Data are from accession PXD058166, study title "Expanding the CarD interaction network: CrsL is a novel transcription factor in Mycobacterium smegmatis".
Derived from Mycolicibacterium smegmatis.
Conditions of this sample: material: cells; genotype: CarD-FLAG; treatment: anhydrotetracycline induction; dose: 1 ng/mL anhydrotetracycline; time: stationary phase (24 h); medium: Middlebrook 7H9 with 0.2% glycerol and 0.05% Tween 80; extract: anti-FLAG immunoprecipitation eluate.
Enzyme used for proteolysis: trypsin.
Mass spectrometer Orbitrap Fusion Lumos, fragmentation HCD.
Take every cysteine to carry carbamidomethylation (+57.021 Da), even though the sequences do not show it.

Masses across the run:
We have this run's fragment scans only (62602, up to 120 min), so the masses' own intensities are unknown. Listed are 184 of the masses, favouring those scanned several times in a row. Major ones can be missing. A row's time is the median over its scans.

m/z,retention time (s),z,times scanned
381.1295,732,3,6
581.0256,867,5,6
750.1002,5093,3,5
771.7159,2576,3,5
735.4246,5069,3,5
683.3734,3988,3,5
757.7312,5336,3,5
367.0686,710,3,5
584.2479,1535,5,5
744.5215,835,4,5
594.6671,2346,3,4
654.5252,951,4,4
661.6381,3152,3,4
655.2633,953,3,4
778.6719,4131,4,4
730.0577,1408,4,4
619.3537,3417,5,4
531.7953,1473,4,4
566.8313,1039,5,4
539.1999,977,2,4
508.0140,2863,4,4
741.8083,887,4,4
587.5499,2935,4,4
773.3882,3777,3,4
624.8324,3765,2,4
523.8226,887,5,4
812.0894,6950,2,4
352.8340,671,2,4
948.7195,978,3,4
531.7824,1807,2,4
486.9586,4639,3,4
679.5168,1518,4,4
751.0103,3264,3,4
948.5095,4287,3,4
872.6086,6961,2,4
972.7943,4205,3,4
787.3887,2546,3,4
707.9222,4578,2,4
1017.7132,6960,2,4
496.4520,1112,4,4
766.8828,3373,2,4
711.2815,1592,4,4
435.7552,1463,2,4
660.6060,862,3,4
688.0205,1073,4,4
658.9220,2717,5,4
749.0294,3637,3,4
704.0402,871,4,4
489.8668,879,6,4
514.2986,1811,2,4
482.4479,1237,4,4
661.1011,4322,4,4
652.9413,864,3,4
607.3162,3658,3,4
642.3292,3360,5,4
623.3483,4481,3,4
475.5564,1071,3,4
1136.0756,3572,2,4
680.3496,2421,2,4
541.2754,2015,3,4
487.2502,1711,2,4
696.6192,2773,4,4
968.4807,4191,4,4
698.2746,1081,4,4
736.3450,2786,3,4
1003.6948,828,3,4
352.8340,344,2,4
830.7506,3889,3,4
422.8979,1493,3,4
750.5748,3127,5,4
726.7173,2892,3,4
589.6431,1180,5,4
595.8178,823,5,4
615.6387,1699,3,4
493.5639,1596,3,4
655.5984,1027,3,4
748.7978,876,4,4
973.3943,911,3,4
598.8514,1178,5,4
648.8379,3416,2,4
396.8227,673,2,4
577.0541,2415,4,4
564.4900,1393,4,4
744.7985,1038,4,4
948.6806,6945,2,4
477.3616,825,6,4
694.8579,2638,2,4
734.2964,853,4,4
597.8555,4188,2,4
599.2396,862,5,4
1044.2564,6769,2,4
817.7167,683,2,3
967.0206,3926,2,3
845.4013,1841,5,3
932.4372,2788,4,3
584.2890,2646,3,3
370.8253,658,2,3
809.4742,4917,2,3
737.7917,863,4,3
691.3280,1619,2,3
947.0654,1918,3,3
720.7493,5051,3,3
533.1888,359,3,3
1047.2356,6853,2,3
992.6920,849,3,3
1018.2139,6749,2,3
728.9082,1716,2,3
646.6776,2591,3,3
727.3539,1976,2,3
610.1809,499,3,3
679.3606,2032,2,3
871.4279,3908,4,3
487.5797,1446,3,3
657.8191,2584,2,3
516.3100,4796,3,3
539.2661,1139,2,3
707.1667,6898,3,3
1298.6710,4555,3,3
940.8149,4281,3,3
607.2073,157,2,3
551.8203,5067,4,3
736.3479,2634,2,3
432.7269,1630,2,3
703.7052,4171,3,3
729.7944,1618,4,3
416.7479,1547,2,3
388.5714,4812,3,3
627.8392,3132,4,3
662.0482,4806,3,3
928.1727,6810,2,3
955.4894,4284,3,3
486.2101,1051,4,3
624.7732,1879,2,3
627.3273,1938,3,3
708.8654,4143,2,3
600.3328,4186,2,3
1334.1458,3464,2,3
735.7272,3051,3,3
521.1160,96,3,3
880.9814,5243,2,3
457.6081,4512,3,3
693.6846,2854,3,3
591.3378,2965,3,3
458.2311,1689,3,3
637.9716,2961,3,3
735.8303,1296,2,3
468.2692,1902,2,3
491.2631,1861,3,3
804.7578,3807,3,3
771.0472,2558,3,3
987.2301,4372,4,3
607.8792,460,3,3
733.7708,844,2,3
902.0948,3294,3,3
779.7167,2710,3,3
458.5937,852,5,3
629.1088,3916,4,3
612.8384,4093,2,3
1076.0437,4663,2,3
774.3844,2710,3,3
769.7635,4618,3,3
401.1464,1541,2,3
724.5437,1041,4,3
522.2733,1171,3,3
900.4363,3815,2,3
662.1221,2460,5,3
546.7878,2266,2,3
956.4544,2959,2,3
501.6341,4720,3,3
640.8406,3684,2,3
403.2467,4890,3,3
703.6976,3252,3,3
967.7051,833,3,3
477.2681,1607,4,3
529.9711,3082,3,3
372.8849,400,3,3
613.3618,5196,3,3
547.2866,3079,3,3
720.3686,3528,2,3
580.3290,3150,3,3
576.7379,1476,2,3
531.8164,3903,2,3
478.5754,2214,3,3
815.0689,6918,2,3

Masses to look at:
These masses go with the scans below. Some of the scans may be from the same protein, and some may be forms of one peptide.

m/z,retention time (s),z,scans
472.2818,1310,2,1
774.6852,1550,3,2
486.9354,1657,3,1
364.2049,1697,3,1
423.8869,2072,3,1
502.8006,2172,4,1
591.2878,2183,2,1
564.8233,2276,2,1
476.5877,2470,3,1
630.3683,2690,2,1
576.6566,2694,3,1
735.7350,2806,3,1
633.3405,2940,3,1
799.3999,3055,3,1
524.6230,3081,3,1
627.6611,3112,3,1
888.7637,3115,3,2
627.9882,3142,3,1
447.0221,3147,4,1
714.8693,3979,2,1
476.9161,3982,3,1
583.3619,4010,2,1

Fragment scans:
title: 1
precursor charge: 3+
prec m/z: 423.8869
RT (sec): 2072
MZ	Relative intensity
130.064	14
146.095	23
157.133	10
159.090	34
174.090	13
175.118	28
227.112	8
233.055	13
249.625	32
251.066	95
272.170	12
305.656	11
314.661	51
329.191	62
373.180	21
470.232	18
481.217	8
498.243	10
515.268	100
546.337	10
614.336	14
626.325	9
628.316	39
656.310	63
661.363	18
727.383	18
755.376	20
Labelled peaks: 175.12 (y1), 272.17 (y2), 329.19 (y3), 515.27 (y4), 614.34 (y5), 373.18 (b3), 470.23 (b4), 656.31 (b5), 755.38 (b6), 498.24 (y4-NH3), 249.63 (y4-NH3(2+)), 227.11 (b2-NH3), 628.32 (a5), 727.38 (a6), 159.09 (imm. W)
Sequence: SREPWVWGPR
Estimated confidence: 99%
From: D-isomer specific 2-hydroxyacid dehydrogenase NAD-binding protein (MSMEI_2469, I7G083)

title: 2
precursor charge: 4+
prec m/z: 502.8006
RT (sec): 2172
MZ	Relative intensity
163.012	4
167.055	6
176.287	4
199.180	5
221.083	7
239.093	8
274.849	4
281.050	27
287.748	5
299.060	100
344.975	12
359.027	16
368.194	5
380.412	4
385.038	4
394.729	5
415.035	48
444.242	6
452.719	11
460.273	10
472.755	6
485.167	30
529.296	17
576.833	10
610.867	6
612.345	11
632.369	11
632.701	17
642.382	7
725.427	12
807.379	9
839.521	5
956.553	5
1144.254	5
Labelled peaks: 612.35 (y6), 725.43 (y7), 610.87 (y12(2+)), 460.27 (y18(4+)), 632.37 (y19(3+)), 394.73 (b8(2+)), 529.30 (b11(2+)), 642.38 (b13(2+)), 576.83 (b12-H2O(2+)), 632.70 (y19(3+) isotope)
Sequence: IGHRIPGGPATLILHTVGAK
Estimated confidence: 90%
From: Deazaflavin-dependent nitroreductase family protein (MSMEG_5030, A0R292)

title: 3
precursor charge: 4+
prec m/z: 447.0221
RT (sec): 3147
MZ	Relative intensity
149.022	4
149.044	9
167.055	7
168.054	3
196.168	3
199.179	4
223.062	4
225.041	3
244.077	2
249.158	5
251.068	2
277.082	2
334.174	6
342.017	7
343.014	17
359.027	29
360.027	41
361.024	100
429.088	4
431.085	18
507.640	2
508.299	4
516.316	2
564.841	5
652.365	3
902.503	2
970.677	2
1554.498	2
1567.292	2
Labelled peaks: 652.37 (y5), 902.50 (y7), 508.30 (y8(2+)), 564.84 (y9(2+)), 334.17 (b3), 249.16 (a2)
Sequence: YIGLPLLLLHDKVYK
Estimated confidence: 90%
From: Deazaflavin-dependent nitroreductase family protein (MSMEG_5030, A0R292)

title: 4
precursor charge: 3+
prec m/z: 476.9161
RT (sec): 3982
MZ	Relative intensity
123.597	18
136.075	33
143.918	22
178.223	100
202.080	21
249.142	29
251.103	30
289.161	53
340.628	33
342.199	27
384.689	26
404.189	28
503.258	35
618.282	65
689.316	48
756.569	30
Labelled peaks: 289.16 (y2), 404.19 (y3), 503.26 (y4), 618.28 (y5), 689.32 (y6), 342.20 (internal DLL)
Sequence: ADLLDVIADVDNR
Estimated confidence: 90%
From: Chromosome partition protein Smc (smc, I7FBB2)

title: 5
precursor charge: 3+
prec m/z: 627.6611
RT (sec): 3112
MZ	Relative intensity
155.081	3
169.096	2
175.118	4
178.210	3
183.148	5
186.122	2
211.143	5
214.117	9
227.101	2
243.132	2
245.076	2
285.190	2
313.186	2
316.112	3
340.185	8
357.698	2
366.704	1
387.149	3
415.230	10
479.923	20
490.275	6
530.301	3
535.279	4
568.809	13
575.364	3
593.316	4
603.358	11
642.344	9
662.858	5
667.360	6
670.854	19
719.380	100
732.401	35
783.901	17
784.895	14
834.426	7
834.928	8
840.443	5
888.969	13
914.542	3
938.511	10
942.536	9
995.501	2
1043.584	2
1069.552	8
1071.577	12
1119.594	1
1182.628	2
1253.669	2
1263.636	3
Labelled peaks: 175.12 (y1), 530.30 (y5), 667.36 (y6), 938.51 (y9), 1069.55 (y10), 535.28 (y10(2+)), 1182.63 (y11), 1253.67 (y12), 662.86 (y13(2+)), 784.90 (y15(2+)), 834.43 (y16(2+)), 214.12 (b3), 313.19 (b4), 186.12 (a3), 285.19 (a4), 834.93 (y16(2+) isotope)
Sequence: GGVVDEAALMSALHNGALR
Estimated confidence: 99%
From: D-isomer specific 2-hydroxyacid dehydrogenase NAD-binding protein (MSMEI_2469, I7G083)
Another precursor seems to contribute: SRFVIEPLEPGFGYTLGNSLRR/4 at m/z 627.84, with 490.28 (b4), 603.36 (b5), 732.40 (b6), 942.54 (b8), 1071.58 (b9)

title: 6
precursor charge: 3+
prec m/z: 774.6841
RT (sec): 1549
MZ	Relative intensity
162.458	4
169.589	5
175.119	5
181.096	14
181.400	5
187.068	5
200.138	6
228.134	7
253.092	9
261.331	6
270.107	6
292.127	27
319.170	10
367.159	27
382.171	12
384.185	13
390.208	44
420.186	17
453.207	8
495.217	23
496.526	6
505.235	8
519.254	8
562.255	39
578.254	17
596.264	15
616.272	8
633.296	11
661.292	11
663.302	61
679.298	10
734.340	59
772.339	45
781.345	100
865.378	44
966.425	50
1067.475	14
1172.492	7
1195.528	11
Labelled peaks: 175.12 (y1), 319.17 (y3), 390.21 (y4), 505.24 (y5), 562.26 (y6), 663.30 (y7), 734.34 (y8), 865.38 (y9), 966.43 (y10), 1067.48 (y11), 1195.53 (y12), 781.35 (y16(2+)), 292.13 (b2), 420.19 (b3), 519.25 (b4), 633.30 (b5), 772.34 (y16-H2O(2+)), 616.27 (b5-NH3), 200.14 (internal QV-CO), 228.13 (internal QV), 270.11 (internal GPD), 367.16 (internal PGPD), 495.22 (internal PGPDQ), 596.26 (internal PGPDQT)
Sequence: YQQVNGAPGPDQTTMATGDAGSR
Estimated confidence: 99%
From: Superoxide dismutase [Cu-Zn] (sodC, A0QQQ1)

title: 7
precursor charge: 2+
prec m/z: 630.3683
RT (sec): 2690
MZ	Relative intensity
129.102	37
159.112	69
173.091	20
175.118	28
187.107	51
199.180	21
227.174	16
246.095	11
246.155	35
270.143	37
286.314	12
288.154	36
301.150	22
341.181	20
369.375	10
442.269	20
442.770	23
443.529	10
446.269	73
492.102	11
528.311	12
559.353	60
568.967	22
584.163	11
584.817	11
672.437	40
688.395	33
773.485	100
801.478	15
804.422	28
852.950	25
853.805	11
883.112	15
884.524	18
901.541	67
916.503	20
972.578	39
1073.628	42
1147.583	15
Labelled peaks: 175.12 (y1), 446.27 (y4), 559.35 (y5), 672.44 (y6), 773.49 (y7), 901.54 (y8), 972.58 (y9), 1073.63 (y10), 187.11 (b2), 288.15 (b3), 884.52 (y8-NH3), 442.27 (y8-H2O(2+)), 528.31 (y10-H2O(2+)), 270.14 (b3-H2O), 341.18 (b4-H2O), 159.11 (a2), 173.09 (internal TA), 199.18 (internal LI-CO), 227.17 (internal LI), 301.15 (internal TAQ)
Sequence: SVTAQTLIGLTR
Estimated confidence: 99%
From: Oligopeptide/dipeptide ABC transporter, ATPase subunit (MSMEI_0624, I7F683)

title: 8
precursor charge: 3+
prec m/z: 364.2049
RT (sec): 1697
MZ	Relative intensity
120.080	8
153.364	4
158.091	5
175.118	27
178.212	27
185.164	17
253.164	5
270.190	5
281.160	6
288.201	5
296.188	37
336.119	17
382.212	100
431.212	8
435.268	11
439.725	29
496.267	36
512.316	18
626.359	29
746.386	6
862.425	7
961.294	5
Labelled peaks: 175.12 (y1), 288.20 (y2), 435.27 (y3), 296.19 (y4(2+)), 382.21 (y6(2+)), 439.73 (y7(2+)), 496.27 (y8(2+)), 158.09 (y1-NH3), 270.19 (y2-H2O), 746.39 (y6-NH3), 431.21 (y7-NH3(2+)), 185.16 (a2), 120.08 (imm. F)
Sequence: VLDGDRFLR
Estimated confidence: 99%
From: D-isomer specific 2-hydroxyacid dehydrogenase NAD-binding protein (MSMEI_2469, I7G083)

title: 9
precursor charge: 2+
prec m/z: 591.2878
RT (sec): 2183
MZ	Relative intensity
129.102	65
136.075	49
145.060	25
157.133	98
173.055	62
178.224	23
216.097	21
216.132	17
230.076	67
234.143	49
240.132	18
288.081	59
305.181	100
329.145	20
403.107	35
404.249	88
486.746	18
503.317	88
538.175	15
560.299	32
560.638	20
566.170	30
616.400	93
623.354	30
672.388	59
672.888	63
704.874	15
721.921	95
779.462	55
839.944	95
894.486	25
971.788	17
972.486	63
Labelled peaks: 234.14 (y2), 305.18 (y3), 404.25 (y4), 503.32 (y5), 616.40 (y6), 779.46 (y7), 894.49 (y8), 173.06 (b2), 288.08 (b3), 403.11 (b4), 566.17 (b5), 129.10 (y1-H2O), 216.13 (y2-H2O), 145.06 (a2), 538.18 (a5), 136.08 (imm. Y)
Sequence: DGDDYLVVASK
Estimated confidence: 99%
From: Deazaflavin-dependent nitroreductase family protein (MSMEG_5030, A0R292)

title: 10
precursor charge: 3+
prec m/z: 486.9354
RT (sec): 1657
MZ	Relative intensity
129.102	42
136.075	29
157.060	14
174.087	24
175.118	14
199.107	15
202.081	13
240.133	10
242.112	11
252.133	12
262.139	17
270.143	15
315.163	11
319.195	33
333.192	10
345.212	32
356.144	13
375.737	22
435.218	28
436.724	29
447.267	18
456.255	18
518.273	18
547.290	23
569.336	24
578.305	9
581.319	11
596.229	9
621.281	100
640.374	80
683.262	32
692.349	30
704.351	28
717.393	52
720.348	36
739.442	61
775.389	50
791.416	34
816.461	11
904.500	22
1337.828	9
Labelled peaks: 435.22 (y5), 621.28 (y7), 720.35 (y8), 456.26 (b4), 569.34 (b5), 640.37 (b6), 739.44 (b7), 129.10 (y1-H2O), 436.72 (y10-H2O(2+))
Sequence: RGEILAVVGESGSGK
Estimated confidence: 90%
From: Oligopeptide/dipeptide ABC transporter, ATPase subunit (MSMEI_0624, I7F683)
Another precursor seems to contribute: NSPGSIIVNMSGKR/3 at m/z 487.26, with 175.12 (y1), 202.08 (b2), 447.27 (y4), 578.31 (y5), 692.35 (y6), 791.42 (y7), 904.50 (y8)

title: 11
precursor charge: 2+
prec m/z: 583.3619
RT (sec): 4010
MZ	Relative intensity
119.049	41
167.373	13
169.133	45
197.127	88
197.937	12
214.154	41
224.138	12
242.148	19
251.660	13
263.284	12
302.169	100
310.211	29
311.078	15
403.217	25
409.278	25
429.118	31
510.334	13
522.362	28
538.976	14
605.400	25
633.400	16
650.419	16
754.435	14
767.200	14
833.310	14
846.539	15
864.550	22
Labelled peaks: 302.17 (y3), 403.22 (y4), 242.15 (b2), 650.42 (b6), 864.55 (b8), 224.14 (b2-H2O), 846.54 (b8-H2O), 214.15 (a2), 310.21 (internal IPV), 409.28 (internal PVIV), 522.36 (internal PVIVL)
Sequence: QIPVIVLTPVS
Estimated confidence: 85%
From: Deazaflavin-dependent nitroreductase family protein (MSMEG_5030, A0R292)

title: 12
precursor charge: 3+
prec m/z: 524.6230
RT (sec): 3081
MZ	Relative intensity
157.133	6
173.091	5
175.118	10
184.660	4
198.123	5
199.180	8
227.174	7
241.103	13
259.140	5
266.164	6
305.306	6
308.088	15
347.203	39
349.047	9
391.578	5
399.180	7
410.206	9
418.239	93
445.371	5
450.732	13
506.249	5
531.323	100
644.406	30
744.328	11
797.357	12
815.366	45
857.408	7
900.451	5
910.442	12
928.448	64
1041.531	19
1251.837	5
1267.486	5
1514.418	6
Labelled peaks: 175.12 (y1), 347.20 (y3), 418.24 (y4), 531.32 (y5), 266.16 (y5(2+)), 644.41 (y6), 173.09 (b2), 744.33 (b7), 815.37 (b8), 928.45 (b9), 1041.53 (b10), 259.14 (y2-NH3), 797.36 (b8-H2O), 399.18 (b8-H2O(2+)), 910.44 (b9-H2O), 900.45 (a9), 199.18 (internal LI-CO), 227.17 (internal LI)
Sequence: ATADHTFALILAATR
Estimated confidence: 99%
From: D-isomer specific 2-hydroxyacid dehydrogenase NAD-binding protein (MSMEI_2469, I7G083)

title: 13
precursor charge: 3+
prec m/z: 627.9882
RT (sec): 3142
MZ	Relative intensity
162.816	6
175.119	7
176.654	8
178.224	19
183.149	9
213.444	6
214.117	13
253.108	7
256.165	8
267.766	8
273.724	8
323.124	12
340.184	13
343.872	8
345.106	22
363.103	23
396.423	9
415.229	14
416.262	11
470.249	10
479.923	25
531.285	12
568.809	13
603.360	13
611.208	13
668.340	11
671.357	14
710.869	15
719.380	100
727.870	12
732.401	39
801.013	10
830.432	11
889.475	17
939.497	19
Against scan 5, the neutral mass is about 0.98 Da heavier. The peaks in common include that scan's b3 and y1. Moved by the same mass: scan 5's y5 to 531.29, y6 to 668.34, y9 to 939.50.
Labelled peaks: 175.12 (y1), 416.26 (y4), 531.29 (y5), 668.34 (y6), 939.50 (y9), 470.25 (y9(2+)), 727.87 (y14(2+)), 214.12 (b3)
Sequence: GGVVDEAALMSALHN[Deamidated]GALR
Estimated confidence: 90%
From: D-isomer specific 2-hydroxyacid dehydrogenase NAD-binding protein (MSMEI_2469, I7G083)

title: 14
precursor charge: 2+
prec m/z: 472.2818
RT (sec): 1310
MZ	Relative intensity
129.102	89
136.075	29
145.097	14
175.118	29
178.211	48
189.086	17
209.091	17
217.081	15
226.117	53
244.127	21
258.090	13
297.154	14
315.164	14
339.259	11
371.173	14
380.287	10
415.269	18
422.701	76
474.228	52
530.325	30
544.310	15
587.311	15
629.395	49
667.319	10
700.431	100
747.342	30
Labelled peaks: 175.12 (y1), 530.33 (y4), 629.40 (y5), 700.43 (y6), 244.13 (b2), 315.16 (b3), 226.12 (b2-H2O), 297.15 (b3-H2O)
Sequence: DKAVELLR
Estimated confidence: 98%
From: Oligopeptide/dipeptide ABC transporter, ATPase subunit (MSMEI_0624, I7F683)

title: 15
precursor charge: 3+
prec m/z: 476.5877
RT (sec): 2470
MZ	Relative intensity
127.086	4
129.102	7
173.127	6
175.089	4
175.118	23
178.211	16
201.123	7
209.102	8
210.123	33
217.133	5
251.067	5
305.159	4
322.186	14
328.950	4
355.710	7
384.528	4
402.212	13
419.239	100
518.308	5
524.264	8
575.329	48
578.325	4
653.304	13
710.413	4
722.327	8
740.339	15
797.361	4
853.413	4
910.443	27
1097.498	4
Labelled peaks: 175.12 (y1), 322.19 (y2), 419.24 (y3), 210.12 (y3(2+)), 518.31 (y4), 575.33 (y5), 524.26 (b5), 653.30 (b6), 740.34 (b7), 853.41 (b8), 910.44 (b9), 305.16 (y2-NH3), 402.21 (y3-NH3), 722.33 (b7-H2O), 175.09 (a2), 173.13 (internal SL-CO), 201.12 (internal SL), 209.10 (internal AH)
Sequence: AMAHLESLGVPFR
Estimated confidence: 99%
From: D-isomer specific 2-hydroxyacid dehydrogenase NAD-binding protein (MSMEI_2469, I7G083)

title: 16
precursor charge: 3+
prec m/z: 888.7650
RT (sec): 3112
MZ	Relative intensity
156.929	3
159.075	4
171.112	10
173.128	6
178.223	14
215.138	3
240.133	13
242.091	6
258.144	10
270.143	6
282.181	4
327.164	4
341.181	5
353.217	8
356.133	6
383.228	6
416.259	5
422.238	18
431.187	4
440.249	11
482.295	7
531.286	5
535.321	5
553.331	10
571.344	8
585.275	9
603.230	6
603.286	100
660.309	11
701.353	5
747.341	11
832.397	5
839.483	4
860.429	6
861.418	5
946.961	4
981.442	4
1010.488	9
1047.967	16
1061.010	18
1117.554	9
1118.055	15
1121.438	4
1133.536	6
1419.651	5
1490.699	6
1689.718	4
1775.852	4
Labelled peaks: 416.26 (y4), 531.29 (y5), 701.35 (y13(2+)), 832.40 (y15(2+)), 1010.49 (y19(2+)), 1061.01 (y20(2+)), 1117.55 (y21(2+)), 159.08 (b2), 431.19 (b5), 1118.06 (y21(2+) isotope)
Sequence: ASNSAITGAIDFDGRDINSLDDGALR
Estimated confidence: 90%
From: Oligopeptide/dipeptide ABC transporter, ATPase subunit (MSMEI_0624, I7F683)

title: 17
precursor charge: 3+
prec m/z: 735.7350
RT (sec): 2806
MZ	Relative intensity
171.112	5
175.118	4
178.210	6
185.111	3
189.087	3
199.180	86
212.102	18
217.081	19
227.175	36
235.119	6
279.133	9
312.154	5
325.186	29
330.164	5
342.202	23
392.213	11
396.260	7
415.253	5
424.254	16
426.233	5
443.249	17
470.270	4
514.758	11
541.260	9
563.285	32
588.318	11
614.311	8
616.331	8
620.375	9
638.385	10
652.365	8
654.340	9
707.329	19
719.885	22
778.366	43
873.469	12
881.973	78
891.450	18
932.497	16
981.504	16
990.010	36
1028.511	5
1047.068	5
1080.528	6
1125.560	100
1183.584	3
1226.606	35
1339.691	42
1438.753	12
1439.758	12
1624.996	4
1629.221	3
Labelled peaks: 175.12 (y1), 707.33 (y7), 778.37 (y8), 891.45 (y9), 1028.51 (y10), 514.76 (y10(2+)), 1125.56 (y11), 563.29 (y11(2+)), 1226.61 (y12), 1339.69 (y13), 1438.75 (y14), 719.89 (y14(2+)), 881.97 (y17(2+)), 932.50 (y18(2+)), 990.01 (y19(2+)), 227.18 (b2), 342.20 (b3), 443.25 (b4), 654.34 (b6), 981.50 (y19-NH3(2+)), 199.18 (a2), 415.25 (a4), 189.09 (internal ST), 212.10 (internal PN), 217.08 (internal DT), 235.12 (internal PH), 312.15 (internal LDT-H2O), 325.19 (internal PNL), 330.16 (internal LDT), 424.25 (internal PNLV), 426.23 (internal TPNL), 638.39 (internal PNLVLT), 1439.76 (y14 isotope)
Sequence: LLDTPNLVLTPHIASAGESTR
Estimated confidence: 99%
From: D-isomer specific 2-hydroxyacid dehydrogenase NAD-binding protein (MSMEI_2469, I7G083)

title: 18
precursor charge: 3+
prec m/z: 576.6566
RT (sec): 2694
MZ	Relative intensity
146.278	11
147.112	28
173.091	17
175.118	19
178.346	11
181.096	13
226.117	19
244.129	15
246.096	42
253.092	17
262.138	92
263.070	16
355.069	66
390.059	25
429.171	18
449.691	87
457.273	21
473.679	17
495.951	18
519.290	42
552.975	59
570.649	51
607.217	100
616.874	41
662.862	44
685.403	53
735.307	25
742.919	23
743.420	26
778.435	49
Labelled peaks: 175.12 (y1), 616.87 (y11(2+)), 685.40 (y12(2+)), 742.92 (y13(2+)), 778.44 (y14(2+)), 519.29 (y14(3+)), 552.98 (y15(3+)), 173.09 (b2), 244.13 (b3), 226.12 (b3-H2O), 570.65 (precursor-H2O(3+)), 743.42 (y13(2+) isotope)
Sequence: ATADHTFALILAATRR
Estimated confidence: 90%
From: D-isomer specific 2-hydroxyacid dehydrogenase NAD-binding protein (MSMEI_2469, I7G083)

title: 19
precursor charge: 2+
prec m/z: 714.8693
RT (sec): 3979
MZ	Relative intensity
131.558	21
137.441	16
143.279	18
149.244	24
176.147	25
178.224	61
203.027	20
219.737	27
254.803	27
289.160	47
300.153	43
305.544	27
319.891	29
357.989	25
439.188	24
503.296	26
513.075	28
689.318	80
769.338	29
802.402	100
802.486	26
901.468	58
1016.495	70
Labelled peaks: 289.16 (y2), 689.32 (y6), 802.40 (y7), 901.47 (y8), 1016.50 (y9), 300.15 (b3)
Sequence: ADLLDVIADVDNR
Estimated confidence: 99%
From: Chromosome partition protein Smc (smc, I7FBB2)

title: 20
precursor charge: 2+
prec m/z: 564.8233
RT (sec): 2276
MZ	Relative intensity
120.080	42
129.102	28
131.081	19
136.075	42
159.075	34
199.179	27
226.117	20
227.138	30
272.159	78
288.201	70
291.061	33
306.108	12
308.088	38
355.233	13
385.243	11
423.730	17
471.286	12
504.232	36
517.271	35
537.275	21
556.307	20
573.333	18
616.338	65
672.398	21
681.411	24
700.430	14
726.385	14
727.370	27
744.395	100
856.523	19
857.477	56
Labelled peaks: 288.20 (y2), 517.27 (y4), 616.34 (y5), 744.40 (y6), 857.48 (y7), 159.08 (b2), 272.16 (b3), 385.24 (b4), 726.39 (y6-H2O), 727.37 (y6-NH3), 131.08 (a2), 556.31 (precursor-NH3(2+)), 355.23 (internal LLQ)
Sequence: SALLQVNDLR
Estimated confidence: 99%
From: Oligopeptide/dipeptide ABC transporter, ATPase subunit (MSMEI_0624, I7F683)

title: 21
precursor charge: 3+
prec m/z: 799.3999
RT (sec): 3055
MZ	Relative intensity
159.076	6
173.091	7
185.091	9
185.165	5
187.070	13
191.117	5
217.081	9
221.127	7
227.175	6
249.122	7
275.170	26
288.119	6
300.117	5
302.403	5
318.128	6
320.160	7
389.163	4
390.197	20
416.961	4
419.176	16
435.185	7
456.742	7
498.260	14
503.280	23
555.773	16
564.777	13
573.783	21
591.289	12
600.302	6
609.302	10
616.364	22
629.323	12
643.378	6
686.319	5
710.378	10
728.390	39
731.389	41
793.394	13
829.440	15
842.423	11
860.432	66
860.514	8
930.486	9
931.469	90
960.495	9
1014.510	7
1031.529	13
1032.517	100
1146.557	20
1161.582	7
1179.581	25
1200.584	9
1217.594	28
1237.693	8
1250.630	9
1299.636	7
Labelled peaks: 275.17 (y3), 390.20 (y4), 503.28 (y5), 616.36 (y6), 731.39 (y7), 860.43 (y8), 931.47 (y9), 1032.52 (y10), 1179.58 (y11), 1250.63 (y12), 187.07 (b2), 629.32 (b7), 728.39 (b8), 829.44 (b9), 930.49 (b10), 1031.53 (b11), 1146.56 (b12), 573.78 (b12(2+)), 1217.59 (b13), 609.30 (b13(2+)), 842.42 (y8-H2O), 1161.58 (y11-H2O), 710.38 (b8-H2O), 456.74 (b10-H2O(2+)), 1014.51 (b11-NH3), 564.78 (b12-H2O(2+)), 600.30 (b13-H2O(2+)), 159.08 (a2), 793.39 (precursor-H2O(3+)), 173.09 (internal TA), 217.08 (internal TD), 221.13 (internal FT-CO), 227.18 (internal LL), 249.12 (internal FT), 288.12 (internal TDA), 300.12 (internal TTD-H2O), 318.13 (internal TTD), 320.16 (internal AFT), 389.16 (internal TTDA), 419.18 (internal TTTD), 435.19 (internal TDAF)
Sequence: ADGSGKLVTTTDAFTAEDLLDGAK
Estimated confidence: 99%
From: Superoxide dismutase [Cu-Zn] (sodC, A0QQQ1)

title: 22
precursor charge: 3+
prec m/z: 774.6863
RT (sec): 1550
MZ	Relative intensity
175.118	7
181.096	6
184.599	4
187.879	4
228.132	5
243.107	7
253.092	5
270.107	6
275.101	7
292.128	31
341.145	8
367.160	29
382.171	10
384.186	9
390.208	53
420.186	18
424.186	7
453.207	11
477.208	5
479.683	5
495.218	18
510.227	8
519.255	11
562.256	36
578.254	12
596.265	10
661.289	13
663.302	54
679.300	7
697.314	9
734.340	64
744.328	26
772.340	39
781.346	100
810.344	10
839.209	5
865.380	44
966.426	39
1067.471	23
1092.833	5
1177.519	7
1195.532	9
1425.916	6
Same precursor as scan 6 and at about the same time. Recurring here: that scan's y6, y7, y8, y9, y10, y11, y12 and y16(2+).
Labelled peaks: 175.12 (y1), 390.21 (y4), 562.26 (y6), 663.30 (y7), 734.34 (y8), 865.38 (y9), 966.43 (y10), 1067.47 (y11), 1195.53 (y12), 781.35 (y16(2+)), 292.13 (b2), 420.19 (b3), 519.26 (b4), 424.19 (y9-H2O(2+)), 1177.52 (y12-H2O), 772.34 (y16-H2O(2+)), 275.10 (b2-NH3), 744.33 (b7-NH3), 228.13 (internal QV), 243.11 (internal NGA), 270.11 (internal GPD), 341.15 (internal PDQ), 367.16 (internal PGPD), 495.22 (internal PGPDQ), 596.27 (internal PGPDQT)
Sequence: YQQVNGAPGPDQTTMATGDAGSR
Estimated confidence: 99%
From: Superoxide dismutase [Cu-Zn] (sodC, A0QQQ1)

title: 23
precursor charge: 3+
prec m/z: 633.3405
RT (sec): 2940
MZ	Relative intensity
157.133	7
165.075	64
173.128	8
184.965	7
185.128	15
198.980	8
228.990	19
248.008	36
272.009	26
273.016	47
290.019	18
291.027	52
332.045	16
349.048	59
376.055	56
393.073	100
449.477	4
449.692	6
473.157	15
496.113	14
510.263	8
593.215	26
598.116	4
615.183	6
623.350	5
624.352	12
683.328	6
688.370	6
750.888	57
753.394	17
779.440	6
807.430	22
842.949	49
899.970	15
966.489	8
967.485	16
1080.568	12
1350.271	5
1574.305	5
Labelled peaks: 688.37 (y6), 750.89 (y13(2+)), 807.43 (y14(2+)), 842.95 (y15(2+)), 899.97 (y16(2+))
Sequence: VNALGEIREEVTALNNR
Estimated confidence: 90%
From: Chromosome partition protein Smc (smc, I7FBB2)

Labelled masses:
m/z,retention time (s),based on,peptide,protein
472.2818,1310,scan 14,DKAVELLR,"Oligopeptide/dipeptide ABC transporter, ATPase subunit (I7F683)"
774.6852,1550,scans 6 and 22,YQQVNGAPGPDQTTMATGDAGSR,sodC
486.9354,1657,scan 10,RGEILAVVGESGSGK,"Oligopeptide/dipeptide ABC transporter, ATPase subunit (I7F683)"
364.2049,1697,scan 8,VLDGDRFLR,D-isomer specific 2-hydroxyacid dehydrogenase NAD-binding protein (I7G083)
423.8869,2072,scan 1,SREPWVWGPR,D-isomer specific 2-hydroxyacid dehydrogenase NAD-binding protein (I7G083)
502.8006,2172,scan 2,IGHRIPGGPATLILHTVGAK,Deazaflavin-dependent nitroreductase family protein (A0R292)
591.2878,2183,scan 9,DGDDYLVVASK,Deazaflavin-dependent nitroreductase family protein (A0R292)
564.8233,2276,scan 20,SALLQVNDLR,"Oligopeptide/dipeptide ABC transporter, ATPase subunit (I7F683)"
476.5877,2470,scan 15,AMAHLESLGVPFR,D-isomer specific 2-hydroxyacid dehydrogenase NAD-binding protein (I7G083)
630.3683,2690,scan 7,SVTAQTLIGLTR,"Oligopeptide/dipeptide ABC transporter, ATPase subunit (I7F683)"
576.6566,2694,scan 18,ATADHTFALILAATRR,D-isomer specific 2-hydroxyacid dehydrogenase NAD-binding protein (I7G083)
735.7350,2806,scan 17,LLDTPNLVLTPHIASAGESTR,D-isomer specific 2-hydroxyacid dehydrogenase NAD-binding protein (I7G083)
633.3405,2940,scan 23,VNALGEIREEVTALNNR,smc
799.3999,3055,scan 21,ADGSGKLVTTTDAFTAEDLLDGAK,sodC
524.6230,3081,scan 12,ATADHTFALILAATR,D-isomer specific 2-hydroxyacid dehydrogenase NAD-binding protein (I7G083)
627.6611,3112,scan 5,GGVVDEAALMSALHNGALR,D-isomer specific 2-hydroxyacid dehydrogenase NAD-binding protein (I7G083)
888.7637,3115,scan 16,ASNSAITGAIDFDGRDINSLDDGALR,"Oligopeptide/dipeptide ABC transporter, ATPase subunit (I7F683)"
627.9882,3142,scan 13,GGVVDEAALMSALHN[Deamidated]GALR,D-isomer specific 2-hydroxyacid dehydrogenase NAD-binding protein (I7G083)
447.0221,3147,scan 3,YIGLPLLLLHDKVYK,Deazaflavin-dependent nitroreductase family protein (A0R292)
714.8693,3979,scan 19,ADLLDVIADVDNR,smc
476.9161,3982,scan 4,ADLLDVIADVDNR,smc
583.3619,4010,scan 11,QIPVIVLTPVS,Deazaflavin-dependent nitroreductase family protein (A0R292)

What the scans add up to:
- Scans 1, 5, 8, 12, 13, 15, 17 and 18: 7 peptides of D-isomer specific 2-hydroxyacid dehydrogenase NAD-binding protein (MSMEI_2469, I7G083). These scans cover residues 13-25, 102-136, 237-255 and 272-292 of its 317 residues.
- Scans 2, 3, 9 and 11: 4 peptides of Deazaflavin-dependent nitroreductase family protein (MSMEG_5030, A0R292). These scans cover residues 7-21, 27-46, 60-70 and 139-149 of its 149 residues.
- Scans 4, 19 and 23: 2 peptides of Chromosome partition protein Smc (smc, I7FBB2). These scans cover residues 877-893 and 1023-1035 of its 1195 residues.
- Scans 6, 21 and 22: 2 peptides of Superoxide dismutase [Cu-Zn] (sodC, A0QQQ1). These scans cover residues 162-185 and 205-227 of its 236 residues.
- Scans 7, 10, 14, 16 and 20: 5 peptides of Oligopeptide/dipeptide ABC transporter, ATPase subunit (MSMEI_0624, I7F683). These scans cover residues 2-11, 33-85 and 130-137 of its 328 residues.